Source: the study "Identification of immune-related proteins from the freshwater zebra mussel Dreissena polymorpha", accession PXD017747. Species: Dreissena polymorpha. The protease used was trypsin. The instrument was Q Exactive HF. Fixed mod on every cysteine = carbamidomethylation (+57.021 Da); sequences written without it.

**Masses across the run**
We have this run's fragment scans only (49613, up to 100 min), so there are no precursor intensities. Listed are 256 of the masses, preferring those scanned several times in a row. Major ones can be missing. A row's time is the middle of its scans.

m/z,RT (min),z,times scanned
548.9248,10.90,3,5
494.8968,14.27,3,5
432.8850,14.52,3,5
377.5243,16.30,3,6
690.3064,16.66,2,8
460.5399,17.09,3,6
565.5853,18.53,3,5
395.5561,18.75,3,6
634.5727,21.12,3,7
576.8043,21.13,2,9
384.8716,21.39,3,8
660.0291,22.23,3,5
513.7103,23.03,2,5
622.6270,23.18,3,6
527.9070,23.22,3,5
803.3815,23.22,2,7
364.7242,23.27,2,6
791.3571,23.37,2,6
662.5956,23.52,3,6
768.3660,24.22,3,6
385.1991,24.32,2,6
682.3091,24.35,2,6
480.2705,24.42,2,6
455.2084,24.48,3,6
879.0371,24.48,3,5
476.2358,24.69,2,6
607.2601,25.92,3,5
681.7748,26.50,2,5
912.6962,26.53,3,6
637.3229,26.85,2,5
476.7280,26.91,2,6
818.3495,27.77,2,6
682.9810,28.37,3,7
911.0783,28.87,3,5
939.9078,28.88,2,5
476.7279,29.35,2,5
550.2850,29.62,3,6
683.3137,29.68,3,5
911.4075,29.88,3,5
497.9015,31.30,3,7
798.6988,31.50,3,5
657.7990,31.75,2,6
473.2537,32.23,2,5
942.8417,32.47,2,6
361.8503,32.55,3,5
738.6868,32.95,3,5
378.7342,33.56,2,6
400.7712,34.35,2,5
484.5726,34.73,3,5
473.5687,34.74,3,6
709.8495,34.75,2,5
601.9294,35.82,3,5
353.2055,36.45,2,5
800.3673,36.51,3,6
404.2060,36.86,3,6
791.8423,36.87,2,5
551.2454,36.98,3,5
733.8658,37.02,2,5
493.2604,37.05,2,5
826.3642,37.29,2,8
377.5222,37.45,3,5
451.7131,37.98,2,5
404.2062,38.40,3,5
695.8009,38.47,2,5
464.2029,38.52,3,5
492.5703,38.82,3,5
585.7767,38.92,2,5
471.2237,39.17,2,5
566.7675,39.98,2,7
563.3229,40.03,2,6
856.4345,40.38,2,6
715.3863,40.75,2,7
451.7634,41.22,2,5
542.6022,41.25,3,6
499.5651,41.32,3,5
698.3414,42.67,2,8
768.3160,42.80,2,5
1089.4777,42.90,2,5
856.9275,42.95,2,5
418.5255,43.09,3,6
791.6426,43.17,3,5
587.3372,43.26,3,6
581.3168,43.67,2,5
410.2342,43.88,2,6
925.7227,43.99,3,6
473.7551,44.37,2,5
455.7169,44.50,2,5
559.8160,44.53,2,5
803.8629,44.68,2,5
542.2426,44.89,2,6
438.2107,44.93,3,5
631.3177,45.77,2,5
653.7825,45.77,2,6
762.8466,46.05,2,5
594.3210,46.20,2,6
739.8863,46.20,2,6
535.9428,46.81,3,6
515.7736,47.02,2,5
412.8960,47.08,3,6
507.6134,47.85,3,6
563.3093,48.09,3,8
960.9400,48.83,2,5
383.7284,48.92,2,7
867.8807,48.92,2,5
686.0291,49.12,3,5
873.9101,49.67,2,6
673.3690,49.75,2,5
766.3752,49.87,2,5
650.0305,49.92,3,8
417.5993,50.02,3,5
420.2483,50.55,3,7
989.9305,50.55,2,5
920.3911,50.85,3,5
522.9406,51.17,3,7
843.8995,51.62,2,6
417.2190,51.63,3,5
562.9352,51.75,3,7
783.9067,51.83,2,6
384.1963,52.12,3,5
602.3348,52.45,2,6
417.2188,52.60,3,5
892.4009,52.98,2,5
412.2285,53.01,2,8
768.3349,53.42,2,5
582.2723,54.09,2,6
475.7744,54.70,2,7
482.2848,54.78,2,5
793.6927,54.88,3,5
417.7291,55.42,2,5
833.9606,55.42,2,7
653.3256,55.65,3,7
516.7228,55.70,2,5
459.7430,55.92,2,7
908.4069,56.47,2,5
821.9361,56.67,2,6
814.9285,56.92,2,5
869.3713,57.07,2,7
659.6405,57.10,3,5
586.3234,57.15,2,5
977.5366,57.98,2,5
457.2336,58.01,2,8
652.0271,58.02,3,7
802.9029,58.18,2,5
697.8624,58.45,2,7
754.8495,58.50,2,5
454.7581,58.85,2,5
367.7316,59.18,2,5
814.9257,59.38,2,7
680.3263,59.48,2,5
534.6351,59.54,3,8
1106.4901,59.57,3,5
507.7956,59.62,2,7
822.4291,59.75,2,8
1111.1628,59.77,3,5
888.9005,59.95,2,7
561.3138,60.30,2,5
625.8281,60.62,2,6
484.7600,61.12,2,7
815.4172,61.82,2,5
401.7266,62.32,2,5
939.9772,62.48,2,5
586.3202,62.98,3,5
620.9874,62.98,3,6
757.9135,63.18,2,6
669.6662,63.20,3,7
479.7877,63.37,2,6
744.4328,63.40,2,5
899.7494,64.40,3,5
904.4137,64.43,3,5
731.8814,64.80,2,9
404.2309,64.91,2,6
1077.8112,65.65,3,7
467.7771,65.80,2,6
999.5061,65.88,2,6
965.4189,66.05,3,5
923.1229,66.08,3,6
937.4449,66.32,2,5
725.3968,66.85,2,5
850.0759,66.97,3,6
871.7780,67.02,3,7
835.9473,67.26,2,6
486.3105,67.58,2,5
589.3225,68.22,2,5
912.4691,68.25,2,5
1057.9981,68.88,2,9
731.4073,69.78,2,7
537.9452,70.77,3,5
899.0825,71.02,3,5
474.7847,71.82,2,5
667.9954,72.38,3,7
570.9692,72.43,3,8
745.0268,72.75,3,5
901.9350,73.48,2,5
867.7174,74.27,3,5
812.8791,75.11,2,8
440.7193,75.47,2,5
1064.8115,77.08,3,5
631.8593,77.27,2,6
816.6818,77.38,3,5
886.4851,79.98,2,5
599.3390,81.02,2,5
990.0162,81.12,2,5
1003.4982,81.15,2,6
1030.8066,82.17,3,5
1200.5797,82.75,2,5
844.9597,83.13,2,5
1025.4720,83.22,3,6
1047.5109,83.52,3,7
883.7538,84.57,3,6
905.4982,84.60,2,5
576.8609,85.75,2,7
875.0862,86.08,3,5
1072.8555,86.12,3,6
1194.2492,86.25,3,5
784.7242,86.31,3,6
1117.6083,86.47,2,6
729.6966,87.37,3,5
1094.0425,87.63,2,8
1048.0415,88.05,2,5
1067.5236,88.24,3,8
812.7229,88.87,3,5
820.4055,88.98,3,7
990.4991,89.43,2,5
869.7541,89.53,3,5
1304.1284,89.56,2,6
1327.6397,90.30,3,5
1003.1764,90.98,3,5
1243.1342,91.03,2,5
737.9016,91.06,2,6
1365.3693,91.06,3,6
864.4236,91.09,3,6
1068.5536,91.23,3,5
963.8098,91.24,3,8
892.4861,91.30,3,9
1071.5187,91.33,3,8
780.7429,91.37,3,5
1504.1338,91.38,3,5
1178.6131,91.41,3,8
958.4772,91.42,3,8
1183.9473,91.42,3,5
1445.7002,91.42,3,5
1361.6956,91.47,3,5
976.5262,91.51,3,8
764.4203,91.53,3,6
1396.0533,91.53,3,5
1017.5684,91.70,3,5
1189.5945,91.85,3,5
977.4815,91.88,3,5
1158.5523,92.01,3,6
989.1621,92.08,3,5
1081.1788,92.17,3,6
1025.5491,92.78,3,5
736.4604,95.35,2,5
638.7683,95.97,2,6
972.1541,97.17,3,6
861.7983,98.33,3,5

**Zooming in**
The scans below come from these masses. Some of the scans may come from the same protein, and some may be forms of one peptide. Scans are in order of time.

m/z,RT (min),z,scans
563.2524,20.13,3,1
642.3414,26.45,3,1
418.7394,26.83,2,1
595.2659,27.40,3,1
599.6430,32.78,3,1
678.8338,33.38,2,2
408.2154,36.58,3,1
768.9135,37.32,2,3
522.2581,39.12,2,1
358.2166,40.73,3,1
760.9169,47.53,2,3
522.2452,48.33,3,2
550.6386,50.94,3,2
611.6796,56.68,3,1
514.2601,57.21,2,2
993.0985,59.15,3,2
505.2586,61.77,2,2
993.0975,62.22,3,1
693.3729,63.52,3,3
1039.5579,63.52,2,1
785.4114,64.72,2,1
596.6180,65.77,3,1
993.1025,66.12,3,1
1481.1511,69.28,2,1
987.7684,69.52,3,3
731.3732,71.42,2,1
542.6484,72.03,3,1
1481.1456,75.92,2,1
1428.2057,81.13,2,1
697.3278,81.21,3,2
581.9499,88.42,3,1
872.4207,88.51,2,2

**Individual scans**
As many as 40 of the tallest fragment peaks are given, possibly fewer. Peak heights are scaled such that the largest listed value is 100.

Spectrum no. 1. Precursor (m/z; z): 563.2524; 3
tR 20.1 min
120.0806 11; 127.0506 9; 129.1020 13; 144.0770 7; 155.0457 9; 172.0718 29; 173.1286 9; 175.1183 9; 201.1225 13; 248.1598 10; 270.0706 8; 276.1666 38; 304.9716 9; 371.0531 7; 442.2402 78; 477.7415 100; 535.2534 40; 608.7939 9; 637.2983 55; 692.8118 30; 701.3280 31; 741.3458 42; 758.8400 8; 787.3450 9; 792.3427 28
Best candidate: NGDQGFDGRP[Oxidation]GEP[Oxidation]GPR (65%)
Source protein: Collagen IV NC1 domain-containing protein (DPMN_136098, A0A9D4G366), if the peptide is right
Marked peaks:
* 120.08 = F immonium
* 144.08 = a2
* 155.05 = b2-NH3
* 172.07 = b2
* 175.12 = y1
* 270.07 = b3-NH3
* 442.24 = y4
* 477.74 = y9^2+
* 535.25 = y10^2+
* 608.79 = y11^2+
* 637.30 = y12^2+
* 692.81 = y13-NH3^2+
* 701.33 = y13^2+
* 741.35 = y7
* 758.84 = y14^2+
* 787.35 = y15^2+

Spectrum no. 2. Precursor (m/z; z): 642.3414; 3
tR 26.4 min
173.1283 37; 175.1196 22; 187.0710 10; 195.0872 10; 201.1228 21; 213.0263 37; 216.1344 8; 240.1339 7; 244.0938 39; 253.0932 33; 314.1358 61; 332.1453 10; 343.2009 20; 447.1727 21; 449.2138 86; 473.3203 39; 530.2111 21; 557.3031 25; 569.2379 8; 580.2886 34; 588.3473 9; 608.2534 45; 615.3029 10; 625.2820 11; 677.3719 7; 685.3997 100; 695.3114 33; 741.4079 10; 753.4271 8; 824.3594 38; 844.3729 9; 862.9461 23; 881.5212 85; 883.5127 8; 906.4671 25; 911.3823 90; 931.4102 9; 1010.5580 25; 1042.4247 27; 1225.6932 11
Best candidate: LSGGEGAGASKEPVPDAVRK (99%)
Source protein: Uncharacterized protein (DPMN_139757, A0A9D4G9K4)
Marked peaks:
* 173.13 = a2
* 201.12 = b2
* 240.13 = b3-H2O
* 343.20 = y6^2+
* 473.32 = y4
* 588.35 = y5
* 677.37 = y13^2+
* 685.40 = y6
* 741.41 = y15^2+
* 862.95 = y18^2+
* 881.52 = y8
* 906.47 = y19^2+
* 1010.56 = y9
* 1225.69 = y11
Further peaks fit a co-eluting peptide: GGEMSEDYNGAR (2+, m/z 643.26): y1 175.12, b3 244.09, y5 580.29, y6 695.31, y7 824.36, y8 911.38, y9 1042.42

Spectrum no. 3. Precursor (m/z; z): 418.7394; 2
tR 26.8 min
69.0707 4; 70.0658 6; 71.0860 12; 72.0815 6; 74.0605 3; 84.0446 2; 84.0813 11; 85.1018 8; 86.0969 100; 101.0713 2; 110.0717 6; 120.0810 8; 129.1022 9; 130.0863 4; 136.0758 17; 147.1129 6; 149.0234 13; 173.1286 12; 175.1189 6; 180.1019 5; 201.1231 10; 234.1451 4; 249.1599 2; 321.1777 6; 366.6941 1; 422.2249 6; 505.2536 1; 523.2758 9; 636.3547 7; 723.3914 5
Best candidate: ISITTSSK (99%)
Source protein: Uncharacterized protein (DPMN_139757, A0A9D4G9K4)
Marked peaks:
* 74.06 = T immonium
* 84.08 = K-NH3 immonium
* 86.10 = L/I immonium
* 129.10 = y1-H2O
* 130.09 = y1-NH3
* 147.11 = y1
* 173.13 = a2
* 201.12 = b2
* 234.15 = y2
* 321.18 = y3
* 422.22 = y4
* 523.28 = y5
* 636.35 = y6
* 723.39 = y7

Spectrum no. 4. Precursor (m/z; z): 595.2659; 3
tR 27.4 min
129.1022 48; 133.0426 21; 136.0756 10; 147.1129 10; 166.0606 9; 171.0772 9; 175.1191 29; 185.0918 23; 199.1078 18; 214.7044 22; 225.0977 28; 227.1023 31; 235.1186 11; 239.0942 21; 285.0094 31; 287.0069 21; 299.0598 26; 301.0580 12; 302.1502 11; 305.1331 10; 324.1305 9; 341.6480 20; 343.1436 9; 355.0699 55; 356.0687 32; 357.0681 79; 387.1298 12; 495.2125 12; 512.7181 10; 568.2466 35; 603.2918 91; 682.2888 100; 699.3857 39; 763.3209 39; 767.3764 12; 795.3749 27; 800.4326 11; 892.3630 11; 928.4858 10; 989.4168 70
Best candidate: HSQSQNLPECPGGMNK (99%)
Source protein: Collagen IV NC1 domain-containing protein (DPMN_136098, A0A9D4G366)
Marked peaks:
* 129.10 = y1-H2O
* 133.04 = C(cam) immonium
* 147.11 = y1
* 199.11 = int. PE-CO
* 225.10 = b2
* 227.10 = int. PE
* 302.15 = y6^2+
* 341.65 = b6^2+
* 343.14 = int. PGGM
* 387.13 = int. PEC
* 495.21 = y9^2+
* 568.25 = b5
* 603.29 = y6
* 682.29 = b6
* 763.32 = y7
* 767.38 = a7
* 795.37 = b7
* 892.36 = y8
* 989.42 = y9

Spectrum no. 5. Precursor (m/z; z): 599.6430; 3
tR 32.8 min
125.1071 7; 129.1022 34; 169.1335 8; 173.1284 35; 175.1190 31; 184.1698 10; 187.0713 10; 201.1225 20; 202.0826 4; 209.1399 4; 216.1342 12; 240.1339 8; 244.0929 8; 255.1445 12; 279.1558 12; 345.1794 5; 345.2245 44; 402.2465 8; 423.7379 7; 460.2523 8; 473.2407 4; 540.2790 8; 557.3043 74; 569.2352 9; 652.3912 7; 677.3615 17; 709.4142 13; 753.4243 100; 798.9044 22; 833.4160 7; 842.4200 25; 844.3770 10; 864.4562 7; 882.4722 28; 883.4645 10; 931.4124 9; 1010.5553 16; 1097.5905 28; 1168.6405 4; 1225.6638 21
Relative to scan 2, this peptide measures about 128.10 Da lighter. Shared peaks include that scan's b2. Shifted by that mass, divided by the ion's charge: that scan's y4 to 345.22 (y3 here), y5 to 460.25 (y4 here), y6 to 557.30 (y5 here), y6^2+ to 279.16 (y5^2+ here), y8 to 753.42 (y7 here).
Best candidate: LSGGEGAGASKEPVPDAVR (99%)
Source protein: Uncharacterized protein (DPMN_139757, A0A9D4G9K4)
Marked peaks:
* 173.13 = a2
* 175.12 = y1
* 187.07 = int. GE
* 201.12 = b2
* 202.08 = int. SGG
* 216.13 = int. SK
* 240.13 = b3-H2O
* 244.09 = int. GGE
* 279.16 = y5^2+
* 345.18 = int. SKE
* 345.22 = y3
* 460.25 = y4
* 540.28 = y5-NH3
* 557.30 = y5
* 677.36 = y14^2+
* 753.42 = y7
* 798.90 = y17^2+
* 833.42 = y18-H2O^2+
* 842.42 = y18^2+
* 864.46 = y8-H2O
* 882.47 = y8
* 1010.56 = y9
* 1097.59 = y10
* 1168.64 = y11
* 1225.66 = y12

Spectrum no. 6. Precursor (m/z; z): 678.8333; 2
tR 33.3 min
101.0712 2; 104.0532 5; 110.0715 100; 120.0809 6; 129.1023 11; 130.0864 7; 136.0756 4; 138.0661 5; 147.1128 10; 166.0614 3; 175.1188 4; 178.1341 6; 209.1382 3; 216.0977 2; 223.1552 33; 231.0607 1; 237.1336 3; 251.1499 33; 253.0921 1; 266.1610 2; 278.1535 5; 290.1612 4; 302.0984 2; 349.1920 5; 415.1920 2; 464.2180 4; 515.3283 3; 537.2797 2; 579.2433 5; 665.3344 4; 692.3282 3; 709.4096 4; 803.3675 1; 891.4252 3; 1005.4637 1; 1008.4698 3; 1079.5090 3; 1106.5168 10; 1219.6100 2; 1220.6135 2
Best candidate: HLTNAQIDDAMK (99%)
Source protein: Peptidase metallopeptidase domain-containing protein (DPMN_064345, A0A9D4CDF6)
Marked peaks:
* 101.07 = Q immonium
* 104.05 = M immonium
* 110.07 = H immonium
* 129.10 = y1-H2O
* 130.09 = y1-NH3
* 147.11 = y1
* 216.10 = int. TN
* 223.16 = a2
* 231.06 = int. DD
* 251.15 = b2
* 278.15 = y2
* 302.10 = int. DDA
* 349.19 = y3
* 415.19 = int. TNAQ
* 464.22 = y4
* 537.28 = b5
* 579.24 = y5
* 665.33 = b6
* 692.33 = y6
* 803.37 = y7-NH3
* 891.43 = y8
* 1005.46 = y9
* 1008.47 = b9
* 1079.51 = b10
* 1106.52 = y10
* 1219.61 = y11
* 1220.61 = y11 isotope

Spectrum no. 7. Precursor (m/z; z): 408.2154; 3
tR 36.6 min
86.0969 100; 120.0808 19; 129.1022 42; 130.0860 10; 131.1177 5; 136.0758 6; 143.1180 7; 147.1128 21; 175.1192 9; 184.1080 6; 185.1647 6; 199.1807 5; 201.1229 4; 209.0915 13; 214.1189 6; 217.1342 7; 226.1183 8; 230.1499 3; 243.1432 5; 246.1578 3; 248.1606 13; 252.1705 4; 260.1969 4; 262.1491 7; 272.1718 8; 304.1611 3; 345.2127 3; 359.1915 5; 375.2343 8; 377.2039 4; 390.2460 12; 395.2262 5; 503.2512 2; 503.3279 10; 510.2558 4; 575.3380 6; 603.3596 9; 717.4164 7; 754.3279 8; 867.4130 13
Best candidate: INKIESFEDK (75%)
Source protein: TIR domain-containing protein (DPMN_139046, A0A9D4JG56), if the peptide is right
Marked peaks:
* 86.10 = L/I immonium
* 120.08 = F immonium
* 129.10 = y1-H2O
* 130.09 = y1-NH3
* 147.11 = y1
* 243.14 = int. NK
* 754.33 = y6
* 867.41 = y7

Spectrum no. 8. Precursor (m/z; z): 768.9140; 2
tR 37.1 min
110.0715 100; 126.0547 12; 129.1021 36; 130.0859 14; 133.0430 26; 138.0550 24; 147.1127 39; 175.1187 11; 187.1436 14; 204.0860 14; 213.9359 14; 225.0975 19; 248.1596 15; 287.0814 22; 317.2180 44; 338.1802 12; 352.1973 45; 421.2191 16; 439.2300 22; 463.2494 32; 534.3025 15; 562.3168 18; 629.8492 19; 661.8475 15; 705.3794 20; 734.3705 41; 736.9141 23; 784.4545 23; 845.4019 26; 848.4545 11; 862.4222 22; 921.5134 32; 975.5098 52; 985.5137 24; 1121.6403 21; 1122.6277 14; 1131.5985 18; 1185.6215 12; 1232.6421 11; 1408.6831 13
Best candidate: TLHSIHGM[Oxidation]IVDGLK (99%)
Source protein: Uncharacterized protein (DPMN_026951, A0A9D4LUD5)
Marked peaks:
* 110.07 = H immonium
* 129.10 = y1-H2O
* 130.09 = y1-NH3
* 147.11 = y1
* 187.14 = a2
* 317.22 = y3
* 338.18 = int. LHS
* 352.20 = b3
* 421.22 = b4-H2O
* 439.23 = b4
* 534.30 = b5-H2O
* 629.85 = y12-CH4SO^2+
* 661.85 = y12^2+
* 736.91 = precursor-CH4SO^2+
* 784.45 = y8-CH4SO
* 848.45 = y8
* 921.51 = y9-CH4SO
* 985.51 = y9
* 1185.62 = y11

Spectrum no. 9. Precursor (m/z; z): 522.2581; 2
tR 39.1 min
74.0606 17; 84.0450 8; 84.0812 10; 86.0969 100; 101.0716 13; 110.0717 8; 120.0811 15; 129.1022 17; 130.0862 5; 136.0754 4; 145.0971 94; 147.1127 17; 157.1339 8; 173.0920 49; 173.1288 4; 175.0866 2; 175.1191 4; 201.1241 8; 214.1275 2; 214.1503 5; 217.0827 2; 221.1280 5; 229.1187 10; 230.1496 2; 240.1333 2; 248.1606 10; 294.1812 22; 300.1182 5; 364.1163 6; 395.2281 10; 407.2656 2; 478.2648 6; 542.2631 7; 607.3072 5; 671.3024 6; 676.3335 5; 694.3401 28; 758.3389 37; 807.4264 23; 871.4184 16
Best candidate: TAISEM[Oxidation]FTK (99%)
Source protein: Peptidase metallopeptidase domain-containing protein (DPMN_064345, A0A9D4CDF6)
Marked peaks:
* 74.06 = a1
* 84.05 = E-H2O immonium
* 84.08 = K-NH3 immonium
* 86.10 = L/I immonium
* 120.08 = F immonium
* 129.10 = y1-H2O
* 130.09 = y1-NH3
* 145.10 = a2
* 147.11 = y1
* 173.09 = b2
* 173.13 = int. IS-CO
* 201.12 = int. IS
* 217.08 = int. SE
* 230.15 = y2-H2O
* 248.16 = y2
* 364.12 = int. SEM[Oxidation]
* 395.23 = y3
* 478.26 = y4-CH4SO
* 542.26 = y4
* 607.31 = y5-CH4SO
* 671.30 = y5
* 694.34 = y6-CH4SO
* 758.34 = y6
* 807.43 = y7-CH4SO
* 871.42 = y7

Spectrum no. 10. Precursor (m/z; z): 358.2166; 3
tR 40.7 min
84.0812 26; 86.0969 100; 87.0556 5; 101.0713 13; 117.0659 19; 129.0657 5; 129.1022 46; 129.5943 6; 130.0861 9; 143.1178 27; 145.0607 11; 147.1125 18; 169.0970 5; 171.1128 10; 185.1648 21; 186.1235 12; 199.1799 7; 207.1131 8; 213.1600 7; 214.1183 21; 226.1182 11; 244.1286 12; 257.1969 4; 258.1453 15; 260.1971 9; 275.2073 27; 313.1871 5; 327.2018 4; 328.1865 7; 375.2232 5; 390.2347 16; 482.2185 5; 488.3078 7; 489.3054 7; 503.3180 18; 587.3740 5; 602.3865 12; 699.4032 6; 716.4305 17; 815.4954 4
Best candidate: LVGNSVLDKK (95%)
Source protein: SRCR domain-containing protein (DPMN_058228, A0A9D4HDB8)
Marked peaks:
* 84.08 = K-NH3 immonium
* 86.10 = L/I immonium
* 87.06 = N immonium
* 129.10 = y1-H2O
* 129.59 = y2-NH3^2+
* 130.09 = y1-NH3
* 147.11 = y1
* 185.16 = a2
* 213.16 = b2
* 244.13 = int. DK
* 257.20 = y2-H2O
* 275.21 = y2
* 328.19 = int. VLD
* 390.23 = y3
* 503.32 = y4
* 602.39 = y5

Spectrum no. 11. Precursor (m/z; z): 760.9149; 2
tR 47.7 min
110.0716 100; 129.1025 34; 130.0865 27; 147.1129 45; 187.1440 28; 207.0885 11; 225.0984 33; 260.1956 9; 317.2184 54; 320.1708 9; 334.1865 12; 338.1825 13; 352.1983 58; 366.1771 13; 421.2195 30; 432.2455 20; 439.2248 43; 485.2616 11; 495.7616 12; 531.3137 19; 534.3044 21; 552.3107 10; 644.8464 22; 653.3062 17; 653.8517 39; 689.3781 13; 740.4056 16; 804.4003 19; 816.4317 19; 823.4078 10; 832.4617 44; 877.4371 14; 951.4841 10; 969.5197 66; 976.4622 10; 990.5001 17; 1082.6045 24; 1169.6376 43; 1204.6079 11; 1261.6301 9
Compared with scan 8, this peptide measures about 16.00 Da lighter. Shared peaks include that scan's b3, b4, y1 and y3. Shifted by that mass, divided by the ion's charge: scan 8's y8 to 832.46, y9 to 969.52, y11 to 1169.64, y12^2+ to 653.85.
Best candidate: TLHSIHGMIVDGLK (99%)
Source protein: Uncharacterized protein (DPMN_026951, A0A9D4LUD5)
Marked peaks:
* 110.07 = H immonium
* 129.10 = y1-H2O
* 130.09 = y1-NH3
* 147.11 = y1
* 187.14 = a2
* 207.09 = int. HS-H2O
* 225.10 = int. HS
* 260.20 = y2
* 317.22 = y3
* 320.17 = int. LHS-H2O
* 334.19 = b3-H2O
* 338.18 = int. LHS
* 352.20 = b3
* 421.22 = b4-H2O
* 432.25 = y4
* 439.22 = b4
* 485.26 = y9^2+
* 495.76 = b9^2+
* 531.31 = y5
* 534.30 = b5-H2O
* 552.31 = b5
* 644.85 = y12-H2O^2+
* 653.85 = y12^2+
* 689.38 = b6
* 832.46 = y8
* 877.44 = b8
* 969.52 = y9
* 1082.60 = y10
* 1169.64 = y11
* 1204.61 = b11
* 1261.63 = b12

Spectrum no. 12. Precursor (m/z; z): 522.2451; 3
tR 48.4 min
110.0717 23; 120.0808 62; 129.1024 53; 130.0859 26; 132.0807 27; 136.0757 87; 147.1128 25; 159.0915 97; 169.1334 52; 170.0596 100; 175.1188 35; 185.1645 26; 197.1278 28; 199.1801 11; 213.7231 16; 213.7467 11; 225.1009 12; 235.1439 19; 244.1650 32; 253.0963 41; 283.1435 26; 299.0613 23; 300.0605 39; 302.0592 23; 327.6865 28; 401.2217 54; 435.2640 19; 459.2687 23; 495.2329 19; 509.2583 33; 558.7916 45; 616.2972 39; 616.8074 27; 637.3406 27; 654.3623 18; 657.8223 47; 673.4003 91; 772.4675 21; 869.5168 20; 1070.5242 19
Best candidate: WM[Oxidation]DVSEFPERPR (99%)
Source protein: Peptidase metallopeptidase domain-containing protein (DPMN_064345, A0A9D4CDF6)
Marked peaks:
* 120.08 = F immonium
* 159.09 = W immonium
* 175.12 = y1
* 327.69 = y5^2+
* 401.22 = y6^2+
* 509.26 = y8^2+
* 558.79 = y9^2+
* 616.30 = y10^2+
* 637.34 = y5-NH3
* 654.36 = y5

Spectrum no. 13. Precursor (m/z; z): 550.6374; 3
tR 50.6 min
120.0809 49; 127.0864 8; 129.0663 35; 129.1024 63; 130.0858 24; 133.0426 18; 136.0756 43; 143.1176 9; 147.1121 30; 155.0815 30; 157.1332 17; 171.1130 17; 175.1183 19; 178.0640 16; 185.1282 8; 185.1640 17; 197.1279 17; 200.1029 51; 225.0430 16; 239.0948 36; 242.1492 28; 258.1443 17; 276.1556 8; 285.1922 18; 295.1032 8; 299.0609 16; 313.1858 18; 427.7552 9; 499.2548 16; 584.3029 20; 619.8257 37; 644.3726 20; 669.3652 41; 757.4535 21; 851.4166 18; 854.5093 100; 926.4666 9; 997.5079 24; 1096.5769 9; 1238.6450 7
Best candidate: GAALVAAVAHRVEEEK (99%)
Source protein: Phosphotransferase (DPMN_066706, A0A9D3YYE7)
Marked peaks:
* 129.07 = b2
* 129.10 = y1-H2O
* 130.09 = y1-NH3
* 147.11 = y1
* 200.10 = b3
* 242.15 = int. VAA
* 258.14 = y2-H2O
* 276.16 = y2
* 285.19 = a4
* 313.19 = b4
* 499.25 = y8^2+
* 584.30 = y10^2+
* 619.83 = y11^2+
* 669.37 = y12^2+
* 926.47 = y7
* 997.51 = y8
* 1096.58 = y9
* 1238.65 = y11

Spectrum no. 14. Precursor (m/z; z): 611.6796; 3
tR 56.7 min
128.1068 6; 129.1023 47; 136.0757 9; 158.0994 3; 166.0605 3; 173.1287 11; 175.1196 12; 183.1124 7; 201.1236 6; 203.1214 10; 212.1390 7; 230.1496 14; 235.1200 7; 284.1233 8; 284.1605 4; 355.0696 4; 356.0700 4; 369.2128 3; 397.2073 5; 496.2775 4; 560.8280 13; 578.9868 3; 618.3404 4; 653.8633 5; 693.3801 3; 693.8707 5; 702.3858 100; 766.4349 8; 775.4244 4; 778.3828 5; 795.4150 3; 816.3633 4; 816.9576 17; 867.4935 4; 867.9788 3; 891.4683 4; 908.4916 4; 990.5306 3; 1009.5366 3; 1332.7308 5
Best candidate: VTTKPADIVISFETRR (99%)
Source protein: Peptidase metallopeptidase domain-containing protein (DPMN_064345, A0A9D4CDF6)
Marked peaks:
* 173.13 = a2
* 175.12 = y1
* 183.11 = b2-H2O
* 201.12 = b2
* 212.14 = int. TK-H2O
* 230.15 = int. TK
* 284.12 = int. PAD
* 284.16 = b3-H2O
* 397.21 = int. PADI
* 496.28 = int. PADIV
* 560.83 = y9^2+
* 618.34 = y10^2+
* 653.86 = y11^2+
* 693.38 = y12-H2O^2+
* 693.87 = y12-NH3^2+
* 702.39 = y12^2+
* 766.43 = y13^2+
* 778.38 = y6-NH3
* 795.42 = y6
* 816.96 = y14^2+
* 891.47 = y7-NH3
* 908.49 = y7
* 990.53 = y8-NH3

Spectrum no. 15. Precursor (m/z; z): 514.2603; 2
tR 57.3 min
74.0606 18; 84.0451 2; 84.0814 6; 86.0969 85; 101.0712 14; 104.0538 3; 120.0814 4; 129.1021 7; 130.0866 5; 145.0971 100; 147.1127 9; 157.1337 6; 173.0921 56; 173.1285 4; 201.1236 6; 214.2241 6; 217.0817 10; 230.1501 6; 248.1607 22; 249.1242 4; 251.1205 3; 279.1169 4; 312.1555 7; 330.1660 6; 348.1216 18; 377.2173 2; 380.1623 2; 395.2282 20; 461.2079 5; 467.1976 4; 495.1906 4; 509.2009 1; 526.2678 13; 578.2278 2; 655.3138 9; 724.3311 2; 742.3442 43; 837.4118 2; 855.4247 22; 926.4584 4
Relative to scan 9, this peptide measures about 16.00 Da lighter. Recurring here: that scan's b2, y1, y2 and y3. Moved by the same mass: that scan's y4 to 526.27, y5 to 655.31, y6 to 742.34, y7 to 855.42.
Best candidate: TAISEMFTK (99%)
Source protein: Peptidase metallopeptidase domain-containing protein (DPMN_064345, A0A9D4CDF6)
Marked peaks:
* 74.06 = a1
* 84.05 = E-H2O immonium
* 84.08 = K-NH3 immonium
* 86.10 = L/I immonium
* 104.05 = M immonium
* 120.08 = F immonium
* 129.10 = y1-H2O
* 130.09 = y1-NH3
* 145.10 = a2
* 147.11 = y1
* 173.09 = b2
* 173.13 = int. IS-CO
* 201.12 = int. IS
* 217.08 = int. SE
* 230.15 = y2-H2O
* 248.16 = y2
* 249.12 = int. FT
* 251.12 = int. MF-CO
* 279.12 = int. MF
* 312.16 = int. ISE-H2O
* 330.17 = int. ISE
* 348.12 = int. SEM
* 377.22 = y3-H2O
* 380.16 = int. MFT
* 395.23 = y3
* 461.21 = int. ISEM
* 495.19 = int. SEMF
* 526.27 = y4
* 655.31 = y5
* 724.33 = y6-H2O
* 742.34 = y6
* 837.41 = y7-H2O
* 855.42 = y7
* 926.46 = y8

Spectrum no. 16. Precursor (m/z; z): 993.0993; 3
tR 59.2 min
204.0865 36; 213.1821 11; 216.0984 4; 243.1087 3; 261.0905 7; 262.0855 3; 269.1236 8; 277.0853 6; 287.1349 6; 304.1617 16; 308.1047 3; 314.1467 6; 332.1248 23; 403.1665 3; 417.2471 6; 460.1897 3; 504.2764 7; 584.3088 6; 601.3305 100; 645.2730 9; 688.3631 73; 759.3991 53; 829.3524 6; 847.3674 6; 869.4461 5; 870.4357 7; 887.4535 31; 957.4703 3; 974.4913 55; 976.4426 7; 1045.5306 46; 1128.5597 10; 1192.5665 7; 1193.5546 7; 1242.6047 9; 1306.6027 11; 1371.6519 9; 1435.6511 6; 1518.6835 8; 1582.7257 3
Best candidate: AMEAGGQTTFCLQM[Oxidation]ENM[Oxidation]ASQASPSIER (99%)
Source protein: Uncharacterized protein (DPMN_108185, A0A9D4K8L4)
Marked peaks:
* 216.10 = int. SQ
* 243.11 = int. GGQ
* 261.09 = int. ME
* 262.09 = int. NM[Oxidation]
* 277.09 = int. M[Oxidation]E
* 287.13 = y2-NH3
* 304.16 = y2
* 308.10 = int. FC
* 314.15 = int. AGGQ
* 332.12 = b3
* 403.17 = b4
* 417.25 = y3
* 460.19 = b5
* 504.28 = y4
* 584.31 = y5-NH3
* 601.33 = y5
* 645.27 = b7
* 688.36 = y6
* 759.40 = y7
* 829.35 = b9-H2O
* 847.37 = b9
* 869.45 = y8-H2O
* 870.44 = y8-NH3
* 887.45 = y8
* 957.47 = y9-NH3
* 974.49 = y9
* 1045.53 = y10
* 1128.56 = y11-CH4SO
* 1192.57 = y11
* 1242.60 = y12-CH4SO
* 1306.60 = y12
* 1371.65 = y13-CH4SO
* 1435.65 = y13
* 1518.68 = y14-CH4SO

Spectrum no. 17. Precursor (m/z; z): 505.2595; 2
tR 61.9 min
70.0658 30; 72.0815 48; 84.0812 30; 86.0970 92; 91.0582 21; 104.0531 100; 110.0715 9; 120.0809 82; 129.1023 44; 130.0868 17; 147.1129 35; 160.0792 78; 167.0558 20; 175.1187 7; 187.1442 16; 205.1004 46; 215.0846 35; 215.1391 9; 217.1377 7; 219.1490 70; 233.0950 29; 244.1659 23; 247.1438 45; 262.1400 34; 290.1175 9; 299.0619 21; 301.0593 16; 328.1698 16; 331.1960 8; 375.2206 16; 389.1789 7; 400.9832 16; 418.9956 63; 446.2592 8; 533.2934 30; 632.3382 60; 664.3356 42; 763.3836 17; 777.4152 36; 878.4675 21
Best candidate: VFMPGFSPK (90%)
Source protein: Phospholipase B-like (DPMN_083818, A0A9D4BIT9)
Marked peaks:
* 70.07 = P immonium
* 72.08 = V immonium
* 84.08 = K-NH3 immonium
* 104.05 = M immonium
* 120.08 = F immonium
* 129.10 = y1-H2O
* 130.09 = y1-NH3
* 147.11 = y1
* 219.15 = a2
* 244.17 = y2
* 247.14 = b2
* 331.20 = y3
* 389.18 = int. PGFS
* 632.34 = y6
* 763.38 = y7

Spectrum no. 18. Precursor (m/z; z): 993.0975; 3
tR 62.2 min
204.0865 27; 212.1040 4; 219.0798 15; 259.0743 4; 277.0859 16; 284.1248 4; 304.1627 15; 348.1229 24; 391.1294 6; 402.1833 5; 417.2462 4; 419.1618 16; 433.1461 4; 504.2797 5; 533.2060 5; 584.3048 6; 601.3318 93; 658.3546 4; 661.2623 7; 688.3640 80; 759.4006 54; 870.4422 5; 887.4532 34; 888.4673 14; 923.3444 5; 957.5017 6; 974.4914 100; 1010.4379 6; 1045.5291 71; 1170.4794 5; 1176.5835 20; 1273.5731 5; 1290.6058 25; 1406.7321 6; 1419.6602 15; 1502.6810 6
Same precursor as scan 16, but 3 min later. A modification may sit on another residue here, which would move the fragments between the two sites. Recurring here: that scan's y3, y4, y5, y6, y7, y8, y9 and y10.
Best candidate: AM[Oxidation]EAGGQTTFCLQM[Oxidation]ENMASQASPSIER (99%)
Source protein: Uncharacterized protein (DPMN_108185, A0A9D4K8L4)
Marked peaks:
* 219.08 = b2
* 259.07 = int. M[Oxidation]E-H2O
* 277.09 = int. M[Oxidation]E
* 284.12 = b3-CH4SO
* 304.16 = y2
* 348.12 = b3
* 391.13 = int. M[Oxidation]EN
* 402.18 = int. CLQ
* 417.25 = y3
* 419.16 = b4
* 504.28 = y4
* 533.21 = b6
* 584.30 = y5-NH3
* 601.33 = y5
* 661.26 = b7
* 688.36 = y6
* 759.40 = y7
* 870.44 = y8-NH3
* 887.45 = y8
* 974.49 = y9
* 1010.44 = b10
* 1045.53 = y10
* 1176.58 = y11
* 1273.57 = y12-NH3
* 1290.61 = y12
* 1419.66 = y13

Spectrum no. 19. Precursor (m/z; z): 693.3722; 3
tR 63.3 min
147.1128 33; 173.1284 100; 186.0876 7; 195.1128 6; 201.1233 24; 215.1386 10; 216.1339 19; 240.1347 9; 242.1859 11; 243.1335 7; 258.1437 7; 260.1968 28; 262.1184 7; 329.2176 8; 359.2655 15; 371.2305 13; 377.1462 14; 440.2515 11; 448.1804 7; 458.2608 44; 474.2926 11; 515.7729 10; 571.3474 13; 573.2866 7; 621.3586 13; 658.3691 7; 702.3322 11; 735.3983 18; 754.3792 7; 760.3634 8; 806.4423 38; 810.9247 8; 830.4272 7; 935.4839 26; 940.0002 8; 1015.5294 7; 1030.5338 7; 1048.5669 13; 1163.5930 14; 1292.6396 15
Best candidate: SLKEISKEDLEANFDVIK (99%)
Source protein: Uncharacterized protein (DPMN_026951, A0A9D4LUD5)
Marked peaks:
* 147.11 = y1
* 173.13 = a2
* 186.09 = int. AN
* 201.12 = b2
* 215.14 = int. EI-CO
* 216.13 = int. SK
* 240.13 = int. KE-H2O
* 242.19 = y2-H2O
* 243.13 = int. EI
* 258.14 = int. KE
* 260.20 = y2
* 262.12 = int. NF
* 329.22 = b3
* 359.27 = y3
* 371.23 = int. LKE
* 377.15 = int. NFD
* 440.25 = b4-H2O
* 448.18 = int. ANFD
* 458.26 = b4
* 474.29 = y4
* 515.77 = b9^2+
* 571.35 = b5
* 621.36 = y5
* 658.37 = b6
* 735.40 = y6
* 754.38 = y13^2+
* 806.44 = y7
* 810.92 = y14^2+
* 935.48 = y8
* 1030.53 = b9
* 1048.57 = y9
* 1163.59 = y10
* 1292.64 = y11

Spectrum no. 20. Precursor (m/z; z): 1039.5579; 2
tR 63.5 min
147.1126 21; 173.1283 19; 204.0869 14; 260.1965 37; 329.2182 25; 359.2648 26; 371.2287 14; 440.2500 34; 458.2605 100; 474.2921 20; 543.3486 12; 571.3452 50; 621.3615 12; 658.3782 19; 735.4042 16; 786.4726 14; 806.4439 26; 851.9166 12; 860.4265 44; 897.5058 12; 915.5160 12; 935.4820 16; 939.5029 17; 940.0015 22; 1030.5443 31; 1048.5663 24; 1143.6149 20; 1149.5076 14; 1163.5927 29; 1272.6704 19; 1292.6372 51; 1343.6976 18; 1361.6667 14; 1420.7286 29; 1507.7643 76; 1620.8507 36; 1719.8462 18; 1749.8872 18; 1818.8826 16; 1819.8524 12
Same neutral mass as scan 19, in a different charge state and at about the same time. Shared peaks include that scan's y4, y5, y6, y7, y8, y9, y10 and y11.
Best candidate: SLKEISKEDLEANFDVIK (99%)
Source protein: Uncharacterized protein (DPMN_026951, A0A9D4LUD5)
Marked peaks:
* 147.11 = y1
* 173.13 = a2
* 260.20 = y2
* 329.22 = b3
* 359.26 = y3
* 371.23 = int. LKE
* 440.25 = b4-H2O
* 458.26 = b4
* 474.29 = y4
* 543.35 = a5
* 571.35 = b5
* 621.36 = y5
* 658.38 = b6
* 735.40 = y6
* 786.47 = b7
* 806.44 = y7
* 851.92 = b15-NH3^2+
* 860.43 = b15^2+
* 897.51 = b8-H2O
* 915.52 = b8
* 935.48 = y8
* 939.50 = y16^2+
* 940.00 = y16^2+ isotope
* 1030.54 = b9
* 1048.57 = y9
* 1143.61 = b10
* 1163.59 = y10
* 1272.67 = b11
* 1292.64 = y11
* 1343.70 = b12
* 1420.73 = y12
* 1507.76 = y13
* 1620.85 = y14
* 1719.85 = b15
* 1749.89 = y15

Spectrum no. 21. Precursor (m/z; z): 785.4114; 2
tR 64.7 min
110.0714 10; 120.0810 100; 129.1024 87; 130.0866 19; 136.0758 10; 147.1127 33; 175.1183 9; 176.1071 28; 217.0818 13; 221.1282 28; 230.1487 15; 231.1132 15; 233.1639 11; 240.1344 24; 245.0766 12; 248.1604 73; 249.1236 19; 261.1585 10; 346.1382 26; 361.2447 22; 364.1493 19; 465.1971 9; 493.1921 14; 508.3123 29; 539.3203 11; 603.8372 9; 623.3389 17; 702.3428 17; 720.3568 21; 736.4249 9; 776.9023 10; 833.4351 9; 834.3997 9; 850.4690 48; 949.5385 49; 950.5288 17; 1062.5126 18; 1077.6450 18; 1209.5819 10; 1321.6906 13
Best candidate: NQYKATIGADFLTK (65%)
Source protein: Ras-related protein Rab-7a (DPMN_118695, A0A9D4GKL0), if the peptide is right
Marked peaks:
* 120.08 = F immonium
* 129.10 = y1-H2O
* 130.09 = y1-NH3
* 136.08 = Y immonium
* 147.11 = y1
* 230.15 = y2-H2O
* 248.16 = y2
* 361.24 = y3
* 508.31 = y4
* 623.34 = y5
* 776.90 = precursor-NH3^2+
* 1062.51 = b10
* 1209.58 = b11

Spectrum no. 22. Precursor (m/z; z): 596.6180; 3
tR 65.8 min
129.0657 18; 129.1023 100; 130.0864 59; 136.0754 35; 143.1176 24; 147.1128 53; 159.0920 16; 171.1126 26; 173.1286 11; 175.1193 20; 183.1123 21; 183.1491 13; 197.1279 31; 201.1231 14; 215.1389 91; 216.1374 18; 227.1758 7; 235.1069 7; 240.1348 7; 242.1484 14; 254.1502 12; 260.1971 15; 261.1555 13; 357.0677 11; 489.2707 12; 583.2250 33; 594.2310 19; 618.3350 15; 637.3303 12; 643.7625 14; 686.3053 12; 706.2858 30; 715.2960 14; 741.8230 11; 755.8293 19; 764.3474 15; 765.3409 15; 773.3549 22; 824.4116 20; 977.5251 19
Best candidate: EISKEDLEANFDVIK with a calcium ion in place of two protons (+37.947 Da); the site is not settled (40%)
Source protein: Uncharacterized protein (DPMN_026951, A0A9D4LUD5), if the peptide is right
Marked peaks:
* 129.10 = y1-H2O
* 130.09 = y1-NH3
* 147.11 = y1
* 215.14 = a2
* 260.20 = y2
* 706.29 = b12-H2O^2+
* 715.30 = b12^2+
* 755.83 = b13-H2O^2+
* 764.35 = y13-H2O^2+
* 773.35 = y6

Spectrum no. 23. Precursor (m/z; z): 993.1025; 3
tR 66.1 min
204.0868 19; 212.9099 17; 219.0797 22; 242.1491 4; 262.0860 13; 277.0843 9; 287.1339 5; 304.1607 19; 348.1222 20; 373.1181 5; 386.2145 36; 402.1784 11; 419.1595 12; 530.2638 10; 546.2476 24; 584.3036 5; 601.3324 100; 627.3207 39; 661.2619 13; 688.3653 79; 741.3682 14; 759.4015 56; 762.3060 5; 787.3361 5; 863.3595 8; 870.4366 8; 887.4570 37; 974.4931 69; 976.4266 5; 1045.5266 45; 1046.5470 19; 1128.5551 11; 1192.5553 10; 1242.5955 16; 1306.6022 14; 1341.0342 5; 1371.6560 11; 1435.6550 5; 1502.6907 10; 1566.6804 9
The same precursor as scan 16, but 7 min later. A modification may sit on another residue here, which would move the fragments between the two sites. Recurring here: that scan's y6, y7, y8, y9, y10, y11, y12 and y13.
Best candidate: AM[Oxidation]EAGGQTTFCLQMENM[Oxidation]ASQASPSIER (99%)
Source protein: Uncharacterized protein (DPMN_108185, A0A9D4K8L4)
Marked peaks:
* 219.08 = b2
* 242.15 = int. LQ
* 262.09 = int. NM[Oxidation]
* 277.08 = int. M[Oxidation]E
* 287.13 = y2-NH3
* 304.16 = y2
* 348.12 = b3
* 402.18 = int. CLQ
* 419.16 = b4
* 584.30 = y5-NH3
* 601.33 = y5
* 661.26 = b7
* 688.37 = y6
* 759.40 = y7
* 762.31 = b8
* 863.36 = b9
* 870.44 = y8-NH3
* 887.46 = y8
* 974.49 = y9
* 1045.53 = y10
* 1192.56 = y11
* 1306.60 = y12
* 1371.66 = y13-CH4SO
* 1435.66 = y13
* 1502.69 = y14-CH4SO
* 1566.68 = y14

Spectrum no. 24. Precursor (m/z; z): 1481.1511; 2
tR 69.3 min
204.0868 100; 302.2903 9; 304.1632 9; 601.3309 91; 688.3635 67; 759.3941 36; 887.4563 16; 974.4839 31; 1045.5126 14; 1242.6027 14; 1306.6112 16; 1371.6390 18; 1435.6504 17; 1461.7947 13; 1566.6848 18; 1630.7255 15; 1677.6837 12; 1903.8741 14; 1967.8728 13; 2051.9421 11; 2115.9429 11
Compared with scan 18, the neutral mass is about 15.98 Da lighter. Shared peaks include scan 18's y2, y5, y6, y7, y8, y9 and y10.
Best candidate: AMEAGGQTTFCLQMENM[Oxidation]ASQASPSIER (90%)
Source protein: Uncharacterized protein (DPMN_108185, A0A9D4K8L4)
Marked peaks:
* 304.16 = y2
* 601.33 = y5
* 688.36 = y6
* 759.39 = y7
* 887.46 = y8
* 974.48 = y9
* 1045.51 = y10
* 1242.60 = y12-CH4SO
* 1306.61 = y12
* 1435.65 = y13
* 1566.68 = y14
* 1903.87 = y17-CH4SO
* 1967.87 = y17

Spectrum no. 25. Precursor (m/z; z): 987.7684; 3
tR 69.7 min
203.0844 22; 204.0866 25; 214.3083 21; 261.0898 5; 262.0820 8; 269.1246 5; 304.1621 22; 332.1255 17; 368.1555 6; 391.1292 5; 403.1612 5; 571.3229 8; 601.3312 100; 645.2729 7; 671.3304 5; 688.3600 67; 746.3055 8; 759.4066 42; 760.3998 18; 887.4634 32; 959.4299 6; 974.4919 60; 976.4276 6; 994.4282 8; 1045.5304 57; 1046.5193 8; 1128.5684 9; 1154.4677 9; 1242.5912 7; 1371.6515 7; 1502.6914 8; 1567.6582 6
The same neutral mass as scan 24, in a different charge state and at about the same time. A modification may sit on another residue here, which would move the fragments between the two sites. Recurring here: that scan's y2, y5, y6, y7, y8, y9 and y10.
Best candidate: AMEAGGQTTFCLQM[Oxidation]ENMASQASPSIER (55%); alternatively AMEAGGQTTFCLQMENM[Oxidation]ASQASPSIER (45%)
Source protein: Uncharacterized protein (DPMN_108185, A0A9D4K8L4)
Marked peaks, taking the likeliest candidate:
* 203.08 = b2
* 261.09 = int. ME
* 304.16 = y2
* 332.13 = b3
* 391.13 = int. M[Oxidation]EN
* 403.16 = b4
* 601.33 = y5
* 645.27 = b7
* 671.33 = y6-NH3
* 688.36 = y6
* 746.31 = b8
* 759.41 = y7
* 887.46 = y8
* 974.49 = y9
* 976.43 = b10-H2O
* 994.43 = b10
* 1045.53 = y10
* 1154.47 = b11
* 1502.69 = y14-CH4SO

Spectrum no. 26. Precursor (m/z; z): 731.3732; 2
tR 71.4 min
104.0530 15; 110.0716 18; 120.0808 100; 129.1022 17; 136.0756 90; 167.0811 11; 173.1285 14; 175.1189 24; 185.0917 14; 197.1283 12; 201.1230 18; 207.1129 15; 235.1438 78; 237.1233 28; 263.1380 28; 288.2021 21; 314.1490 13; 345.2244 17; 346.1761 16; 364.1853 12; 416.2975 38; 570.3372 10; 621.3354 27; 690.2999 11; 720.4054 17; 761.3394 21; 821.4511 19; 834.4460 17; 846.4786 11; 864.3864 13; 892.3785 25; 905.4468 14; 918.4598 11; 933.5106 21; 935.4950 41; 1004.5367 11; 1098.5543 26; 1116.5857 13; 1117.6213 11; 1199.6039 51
Best candidate: YVTYNTVFEGIR (99%)
Source protein: Phospholipase B-like (DPMN_083818, A0A9D4BIT9)
Marked peaks:
* 120.08 = F immonium
* 136.08 = Y immonium
* 173.13 = int. VT-CO
* 175.12 = y1
* 201.12 = int. VT
* 235.14 = a2
* 263.14 = b2
* 288.20 = y2
* 345.22 = y3
* 346.18 = b3-H2O
* 364.19 = b3
* 621.34 = y5
* 720.41 = y6
* 821.45 = y7
* 918.46 = y8-NH3
* 935.50 = y8
* 1098.55 = y9
* 1199.60 = y10

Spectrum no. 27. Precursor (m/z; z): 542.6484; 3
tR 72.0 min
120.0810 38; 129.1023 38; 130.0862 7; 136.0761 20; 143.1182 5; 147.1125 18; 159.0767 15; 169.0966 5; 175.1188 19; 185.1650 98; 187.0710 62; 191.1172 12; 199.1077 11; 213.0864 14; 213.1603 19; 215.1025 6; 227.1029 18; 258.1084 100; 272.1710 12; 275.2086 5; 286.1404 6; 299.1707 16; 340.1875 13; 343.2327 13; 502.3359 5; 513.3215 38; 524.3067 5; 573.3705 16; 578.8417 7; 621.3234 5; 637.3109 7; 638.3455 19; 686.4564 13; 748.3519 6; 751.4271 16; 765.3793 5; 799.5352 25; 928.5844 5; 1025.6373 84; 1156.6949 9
Best candidate: LVDAAMPELLANIKK (99%)
Source protein: Malate dehydrogenase (DPMN_015917, A0A9D4S426)
Marked peaks:
* 129.10 = y1-H2O
* 130.09 = y1-NH3
* 147.11 = y1
* 159.08 = int. DA-CO
* 185.17 = a2
* 187.07 = int. DA
* 199.11 = int. PE-CO
* 213.16 = b2
* 215.10 = int. VD
* 227.10 = int. PE
* 258.11 = int. DAA
* 275.21 = y2
* 286.14 = int. VDA
* 299.17 = int. LAN
* 340.19 = int. PEL
* 502.34 = y4
* 513.32 = y9^2+
* 524.31 = int. PELLA
* 573.37 = y5
* 578.84 = y10^2+
* 686.46 = y6
* 799.54 = y7
* 928.58 = y8
* 1025.64 = y9

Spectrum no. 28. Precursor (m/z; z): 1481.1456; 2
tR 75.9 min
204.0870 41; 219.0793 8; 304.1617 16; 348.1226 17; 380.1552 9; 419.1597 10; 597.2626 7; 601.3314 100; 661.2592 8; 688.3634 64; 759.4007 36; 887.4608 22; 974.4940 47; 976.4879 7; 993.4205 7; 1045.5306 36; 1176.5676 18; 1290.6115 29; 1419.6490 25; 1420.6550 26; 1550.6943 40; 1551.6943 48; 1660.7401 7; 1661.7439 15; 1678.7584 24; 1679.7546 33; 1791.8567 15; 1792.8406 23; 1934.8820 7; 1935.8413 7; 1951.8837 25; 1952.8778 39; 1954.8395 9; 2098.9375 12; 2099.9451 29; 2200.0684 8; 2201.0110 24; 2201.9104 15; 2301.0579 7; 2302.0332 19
The same precursor as scan 24, but 7 min later. A modification may sit on another residue here, which would move the fragments between the two sites. Shared peaks include that scan's y2, y5, y6, y7, y8, y9 and y10.
Best candidate: AM[Oxidation]EAGGQTTFCLQMENMASQASPSIER (99%)
Source protein: Uncharacterized protein (DPMN_108185, A0A9D4K8L4)
Marked peaks:
* 219.08 = b2
* 304.16 = y2
* 348.12 = b3
* 419.16 = b4
* 597.26 = b7-CH4SO
* 601.33 = y5
* 661.26 = b7
* 688.36 = y6
* 759.40 = y7
* 887.46 = y8
* 974.49 = y9
* 1045.53 = y10
* 1176.57 = y11
* 1290.61 = y12
* 1419.65 = y13
* 1420.66 = y13 isotope
* 1550.69 = y14
* 1551.69 = y14 isotope
* 1660.74 = y15-H2O
* 1661.74 = y15-NH3
* 1678.76 = y15
* 1679.75 = y15 isotope
* 1951.88 = y17
* 1952.88 = y17 isotope
* 2098.94 = y18
* 2099.95 = y18 isotope

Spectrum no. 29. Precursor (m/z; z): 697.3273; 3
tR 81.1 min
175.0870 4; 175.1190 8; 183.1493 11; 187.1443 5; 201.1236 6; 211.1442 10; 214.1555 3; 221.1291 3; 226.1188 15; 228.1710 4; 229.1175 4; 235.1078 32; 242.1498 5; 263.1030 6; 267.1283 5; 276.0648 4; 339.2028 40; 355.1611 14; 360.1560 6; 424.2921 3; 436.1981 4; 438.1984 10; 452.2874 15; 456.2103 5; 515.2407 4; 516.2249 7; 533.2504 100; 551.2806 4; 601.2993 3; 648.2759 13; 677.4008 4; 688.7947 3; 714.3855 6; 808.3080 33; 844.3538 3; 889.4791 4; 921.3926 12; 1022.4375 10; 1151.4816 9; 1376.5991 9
Best candidate: DFPLQLPQETLCDPTCR (99%)
Source protein: Uncharacterized protein (DPMN_026951, A0A9D4LUD5)
Marked peaks:
* 175.12 = y1
* 183.15 = int. PL-CO
* 211.14 = int. PL
* 214.16 = int. LQ-CO
* 226.12 = int. PQ
* 235.11 = a2
* 242.15 = int. LQ
* 263.10 = b2
* 267.13 = y4^2+
* 276.06 = int. CD
* 339.20 = int. PLQ
* 355.16 = int. PQE
* 360.16 = b3
* 436.20 = y3
* 452.29 = int. PLQL
* 456.21 = int. PQET
* 515.24 = y4-H2O
* 516.22 = y4-NH3
* 533.25 = y4
* 601.30 = b5
* 648.28 = y5
* 677.40 = int. PLQLPQ
* 688.79 = y11^2+
* 714.39 = b6
* 808.31 = y6
* 921.39 = y7
* 1022.44 = y8
* 1151.48 = y9
* 1376.60 = y11

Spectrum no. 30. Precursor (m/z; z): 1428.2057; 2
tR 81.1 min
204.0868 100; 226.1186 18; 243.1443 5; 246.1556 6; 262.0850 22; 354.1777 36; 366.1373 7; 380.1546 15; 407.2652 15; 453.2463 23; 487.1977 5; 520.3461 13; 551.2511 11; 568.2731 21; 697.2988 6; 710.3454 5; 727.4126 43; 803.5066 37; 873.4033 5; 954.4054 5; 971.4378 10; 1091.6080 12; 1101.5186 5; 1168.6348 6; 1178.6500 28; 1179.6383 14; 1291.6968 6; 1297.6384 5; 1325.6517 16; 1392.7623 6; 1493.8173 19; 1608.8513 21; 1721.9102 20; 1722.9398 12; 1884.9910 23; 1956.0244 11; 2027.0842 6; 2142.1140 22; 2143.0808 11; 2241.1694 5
Best candidate: NM[Oxidation]PQQVDAAYLDTTISSSNPSVIFIK (99%)
Source protein: Peptidase metallopeptidase domain-containing protein (DPMN_064345, A0A9D4CDF6)
Marked peaks:
* 226.12 = int. PQ
* 262.09 = b2
* 354.18 = int. PQQ
* 407.27 = y3
* 453.25 = int. PQQV
* 487.20 = b4
* 520.35 = y4
* 568.27 = int. PQQVD
* 697.30 = b6-NH3
* 803.51 = y7
* 954.41 = b9-NH3
* 971.44 = b9
* 1091.61 = y10
* 1178.65 = y11
* 1392.76 = y13
* 1493.82 = y14
* 1608.85 = y15
* 1721.91 = y16
* 1884.99 = y17
* 1956.02 = y18
* 2027.08 = y19
* 2142.11 = y20
* 2241.17 = y21

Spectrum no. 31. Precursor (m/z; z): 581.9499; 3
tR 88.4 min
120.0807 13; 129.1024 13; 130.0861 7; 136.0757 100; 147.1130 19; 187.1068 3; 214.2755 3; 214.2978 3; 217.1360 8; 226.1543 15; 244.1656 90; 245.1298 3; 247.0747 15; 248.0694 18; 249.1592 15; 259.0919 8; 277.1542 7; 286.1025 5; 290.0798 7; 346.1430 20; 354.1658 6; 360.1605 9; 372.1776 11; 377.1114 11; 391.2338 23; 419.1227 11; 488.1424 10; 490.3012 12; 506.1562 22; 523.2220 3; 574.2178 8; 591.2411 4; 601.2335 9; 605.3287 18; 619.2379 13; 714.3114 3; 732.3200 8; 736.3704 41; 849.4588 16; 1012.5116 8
Best candidate: SCEELLYIMDVFPK (99%)
Source protein: Uncharacterized protein (DPMN_026951, A0A9D4LUD5)
Marked peaks:
* 120.08 = F immonium
* 129.10 = y1-H2O
* 130.09 = y1-NH3
* 136.08 = Y immonium
* 147.11 = y1
* 217.14 = int. IM-CO
* 226.15 = y2-H2O
* 244.17 = y2
* 245.13 = int. IM
* 247.07 = int. MD
* 248.07 = b2
* 249.16 = int. LY-CO
* 259.09 = int. EE
* 277.15 = int. LY
* 290.08 = int. CE
* 346.14 = int. MDV
* 354.17 = int. EEL-H2O
* 360.16 = int. IMD
* 372.18 = int. EEL
* 377.11 = b3
* 391.23 = y3
* 419.12 = int. CEE
* 488.14 = b4-H2O
* 490.30 = y4
* 506.16 = b4
* 523.22 = int. YIMD
* 591.24 = a5
* 601.23 = b5-H2O
* 605.33 = y5
* 619.24 = b5
* 714.31 = b6-H2O
* 732.32 = b6
* 736.37 = y6
* 849.46 = y7
* 1012.51 = y8

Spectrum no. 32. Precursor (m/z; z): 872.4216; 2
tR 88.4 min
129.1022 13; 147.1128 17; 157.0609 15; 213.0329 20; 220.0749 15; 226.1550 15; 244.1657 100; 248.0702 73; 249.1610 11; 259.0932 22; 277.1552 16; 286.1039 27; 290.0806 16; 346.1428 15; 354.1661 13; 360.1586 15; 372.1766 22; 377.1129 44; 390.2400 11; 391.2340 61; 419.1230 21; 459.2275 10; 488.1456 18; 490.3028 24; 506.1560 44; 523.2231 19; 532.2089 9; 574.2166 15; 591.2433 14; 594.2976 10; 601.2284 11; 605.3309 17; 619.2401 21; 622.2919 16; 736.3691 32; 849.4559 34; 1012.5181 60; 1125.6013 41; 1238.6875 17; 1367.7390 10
The same neutral mass as scan 31, in a different charge state and at about the same time. Shared peaks include scan 31's y1, y2, y3, y4, y5, y6, y7 and y8.
Best candidate: SCEELLYIMDVFPK (99%)
Source protein: Uncharacterized protein (DPMN_026951, A0A9D4LUD5)
Marked peaks:
* 129.10 = y1-H2O
* 147.11 = y1
* 220.07 = a2
* 226.16 = y2-H2O
* 244.17 = y2
* 248.07 = b2
* 249.16 = int. LY-CO
* 259.09 = int. EE
* 277.16 = int. LY
* 290.08 = int. CE
* 346.14 = int. MDV
* 354.17 = int. EEL-H2O
* 360.16 = int. IMD
* 372.18 = int. EEL
* 377.11 = b3
* 390.24 = int. LLY
* 391.23 = y3
* 419.12 = int. CEE
* 459.23 = int. IMDV
* 488.15 = b4-H2O
* 490.30 = y4
* 506.16 = b4
* 523.22 = int. YIMD
* 532.21 = int. CEEL
* 591.24 = a5
* 601.23 = b5-H2O
* 605.33 = y5
* 619.24 = b5
* 736.37 = y6
* 849.46 = y7
* 1012.52 = y8
* 1125.60 = y9
* 1238.69 = y10
* 1367.74 = y11

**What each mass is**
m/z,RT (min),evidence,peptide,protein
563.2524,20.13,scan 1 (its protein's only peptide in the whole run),NGDQGFDGRP[Oxidation]GEP[Oxidation]GPR (uncertain),"Collagen IV NC1 domain-containing protein (A0A9D4G366), if the peptide is right (rests on one peptide)"
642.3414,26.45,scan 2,LSGGEGAGASKEPVPDAVRK,Uncharacterized protein (A0A9D4G9K4)
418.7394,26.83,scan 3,ISITTSSK,Uncharacterized protein (A0A9D4G9K4)
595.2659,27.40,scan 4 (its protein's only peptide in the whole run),HSQSQNLPECPGGMNK,Collagen IV NC1 domain-containing protein (A0A9D4G366) (rests on one peptide)
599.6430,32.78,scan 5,LSGGEGAGASKEPVPDAVR,Uncharacterized protein (A0A9D4G9K4)
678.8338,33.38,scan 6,HLTNAQIDDAMK,Peptidase metallopeptidase domain-containing protein (A0A9D4CDF6)
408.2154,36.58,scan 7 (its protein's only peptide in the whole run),INKIESFEDK (uncertain),"TIR domain-containing protein (A0A9D4JG56), if the peptide is right (rests on one peptide)"
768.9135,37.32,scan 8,TLHSIHGM[Oxidation]IVDGLK,Uncharacterized protein (A0A9D4LUD5)
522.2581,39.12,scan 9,TAISEM[Oxidation]FTK,Peptidase metallopeptidase domain-containing protein (A0A9D4CDF6)
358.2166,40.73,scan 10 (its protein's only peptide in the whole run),LVGNSVLDKK,SRCR domain-containing protein (A0A9D4HDB8) (rests on one peptide)
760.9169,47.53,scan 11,TLHSIHGMIVDGLK,Uncharacterized protein (A0A9D4LUD5)
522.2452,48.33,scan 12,WM[Oxidation]DVSEFPERPR,Peptidase metallopeptidase domain-containing protein (A0A9D4CDF6)
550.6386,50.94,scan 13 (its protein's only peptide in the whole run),GAALVAAVAHRVEEEK,Phosphotransferase (A0A9D3YYE7) (rests on one peptide)
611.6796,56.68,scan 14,VTTKPADIVISFETRR,Peptidase metallopeptidase domain-containing protein (A0A9D4CDF6)
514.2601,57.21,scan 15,TAISEMFTK,Peptidase metallopeptidase domain-containing protein (A0A9D4CDF6)
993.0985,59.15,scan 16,AMEAGGQTTFCLQM[Oxidation]ENM[Oxidation]ASQASPSIER,Uncharacterized protein (A0A9D4K8L4)
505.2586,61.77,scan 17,VFMPGFSPK,Phospholipase B-like (A0A9D4BIT9)
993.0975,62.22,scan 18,AM[Oxidation]EAGGQTTFCLQM[Oxidation]ENMASQASPSIER,Uncharacterized protein (A0A9D4K8L4)
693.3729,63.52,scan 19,SLKEISKEDLEANFDVIK,Uncharacterized protein (A0A9D4LUD5)
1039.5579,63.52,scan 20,SLKEISKEDLEANFDVIK,Uncharacterized protein (A0A9D4LUD5)
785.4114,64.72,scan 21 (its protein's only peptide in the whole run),NQYKATIGADFLTK (uncertain),"Ras-related protein Rab-7a (A0A9D4GKL0), if the peptide is right (rests on one peptide)"
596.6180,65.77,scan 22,"EISKEDLEANFDVIK and a calcium ion in place of two protons (+37.947 Da), position not fixed by the fragments (only a guess)","Uncharacterized protein (A0A9D4LUD5), if the peptide is right"
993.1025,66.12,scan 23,AM[Oxidation]EAGGQTTFCLQMENM[Oxidation]ASQASPSIER,Uncharacterized protein (A0A9D4K8L4)
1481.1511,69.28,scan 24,AMEAGGQTTFCLQMENM[Oxidation]ASQASPSIER,Uncharacterized protein (A0A9D4K8L4)
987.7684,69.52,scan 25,AMEAGGQTTFCLQM[Oxidation]ENMASQASPSIER (site uncertain),Uncharacterized protein (A0A9D4K8L4)
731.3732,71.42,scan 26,YVTYNTVFEGIR,Phospholipase B-like (A0A9D4BIT9)
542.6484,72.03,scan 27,LVDAAMPELLANIKK,Malate dehydrogenase (A0A9D4S426)
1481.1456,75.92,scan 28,AM[Oxidation]EAGGQTTFCLQMENMASQASPSIER,Uncharacterized protein (A0A9D4K8L4)
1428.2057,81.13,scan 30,NM[Oxidation]PQQVDAAYLDTTISSSNPSVIFIK,Peptidase metallopeptidase domain-containing protein (A0A9D4CDF6)
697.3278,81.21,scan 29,DFPLQLPQETLCDPTCR,Uncharacterized protein (A0A9D4LUD5)
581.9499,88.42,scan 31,SCEELLYIMDVFPK,Uncharacterized protein (A0A9D4LUD5)
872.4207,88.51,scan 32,SCEELLYIMDVFPK,Uncharacterized protein (A0A9D4LUD5)

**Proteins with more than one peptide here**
- Scans 2, 3 and 5: 3 peptides of Uncharacterized protein (DPMN_139757, A0A9D4G9K4). These scans cover residues 95-114 and 177-184 of its 186 residues.
- Scans 6, 9, 12, 14, 15 and 30: 5 peptides of Peptidase metallopeptidase domain-containing protein (DPMN_064345, A0A9D4CDF6). These scans cover residues 145-156, 173-188, 355-363, 418-429 and 475-500 of its 533 residues.
- Scans 8, 11, 19, 20, 29, 31 and 32: 4 peptides of Uncharacterized protein (DPMN_026951, A0A9D4LUD5). These scans cover residues 9-22, 61-77, 123-140 and 285-298 of its 326 residues. Scan 22 may belong here too.
- Scans 17 and 26: 2 peptides of Phospholipase B-like (DPMN_083818, A0A9D4BIT9). These scans cover residues 286-297 and 334-342 of its 541 residues.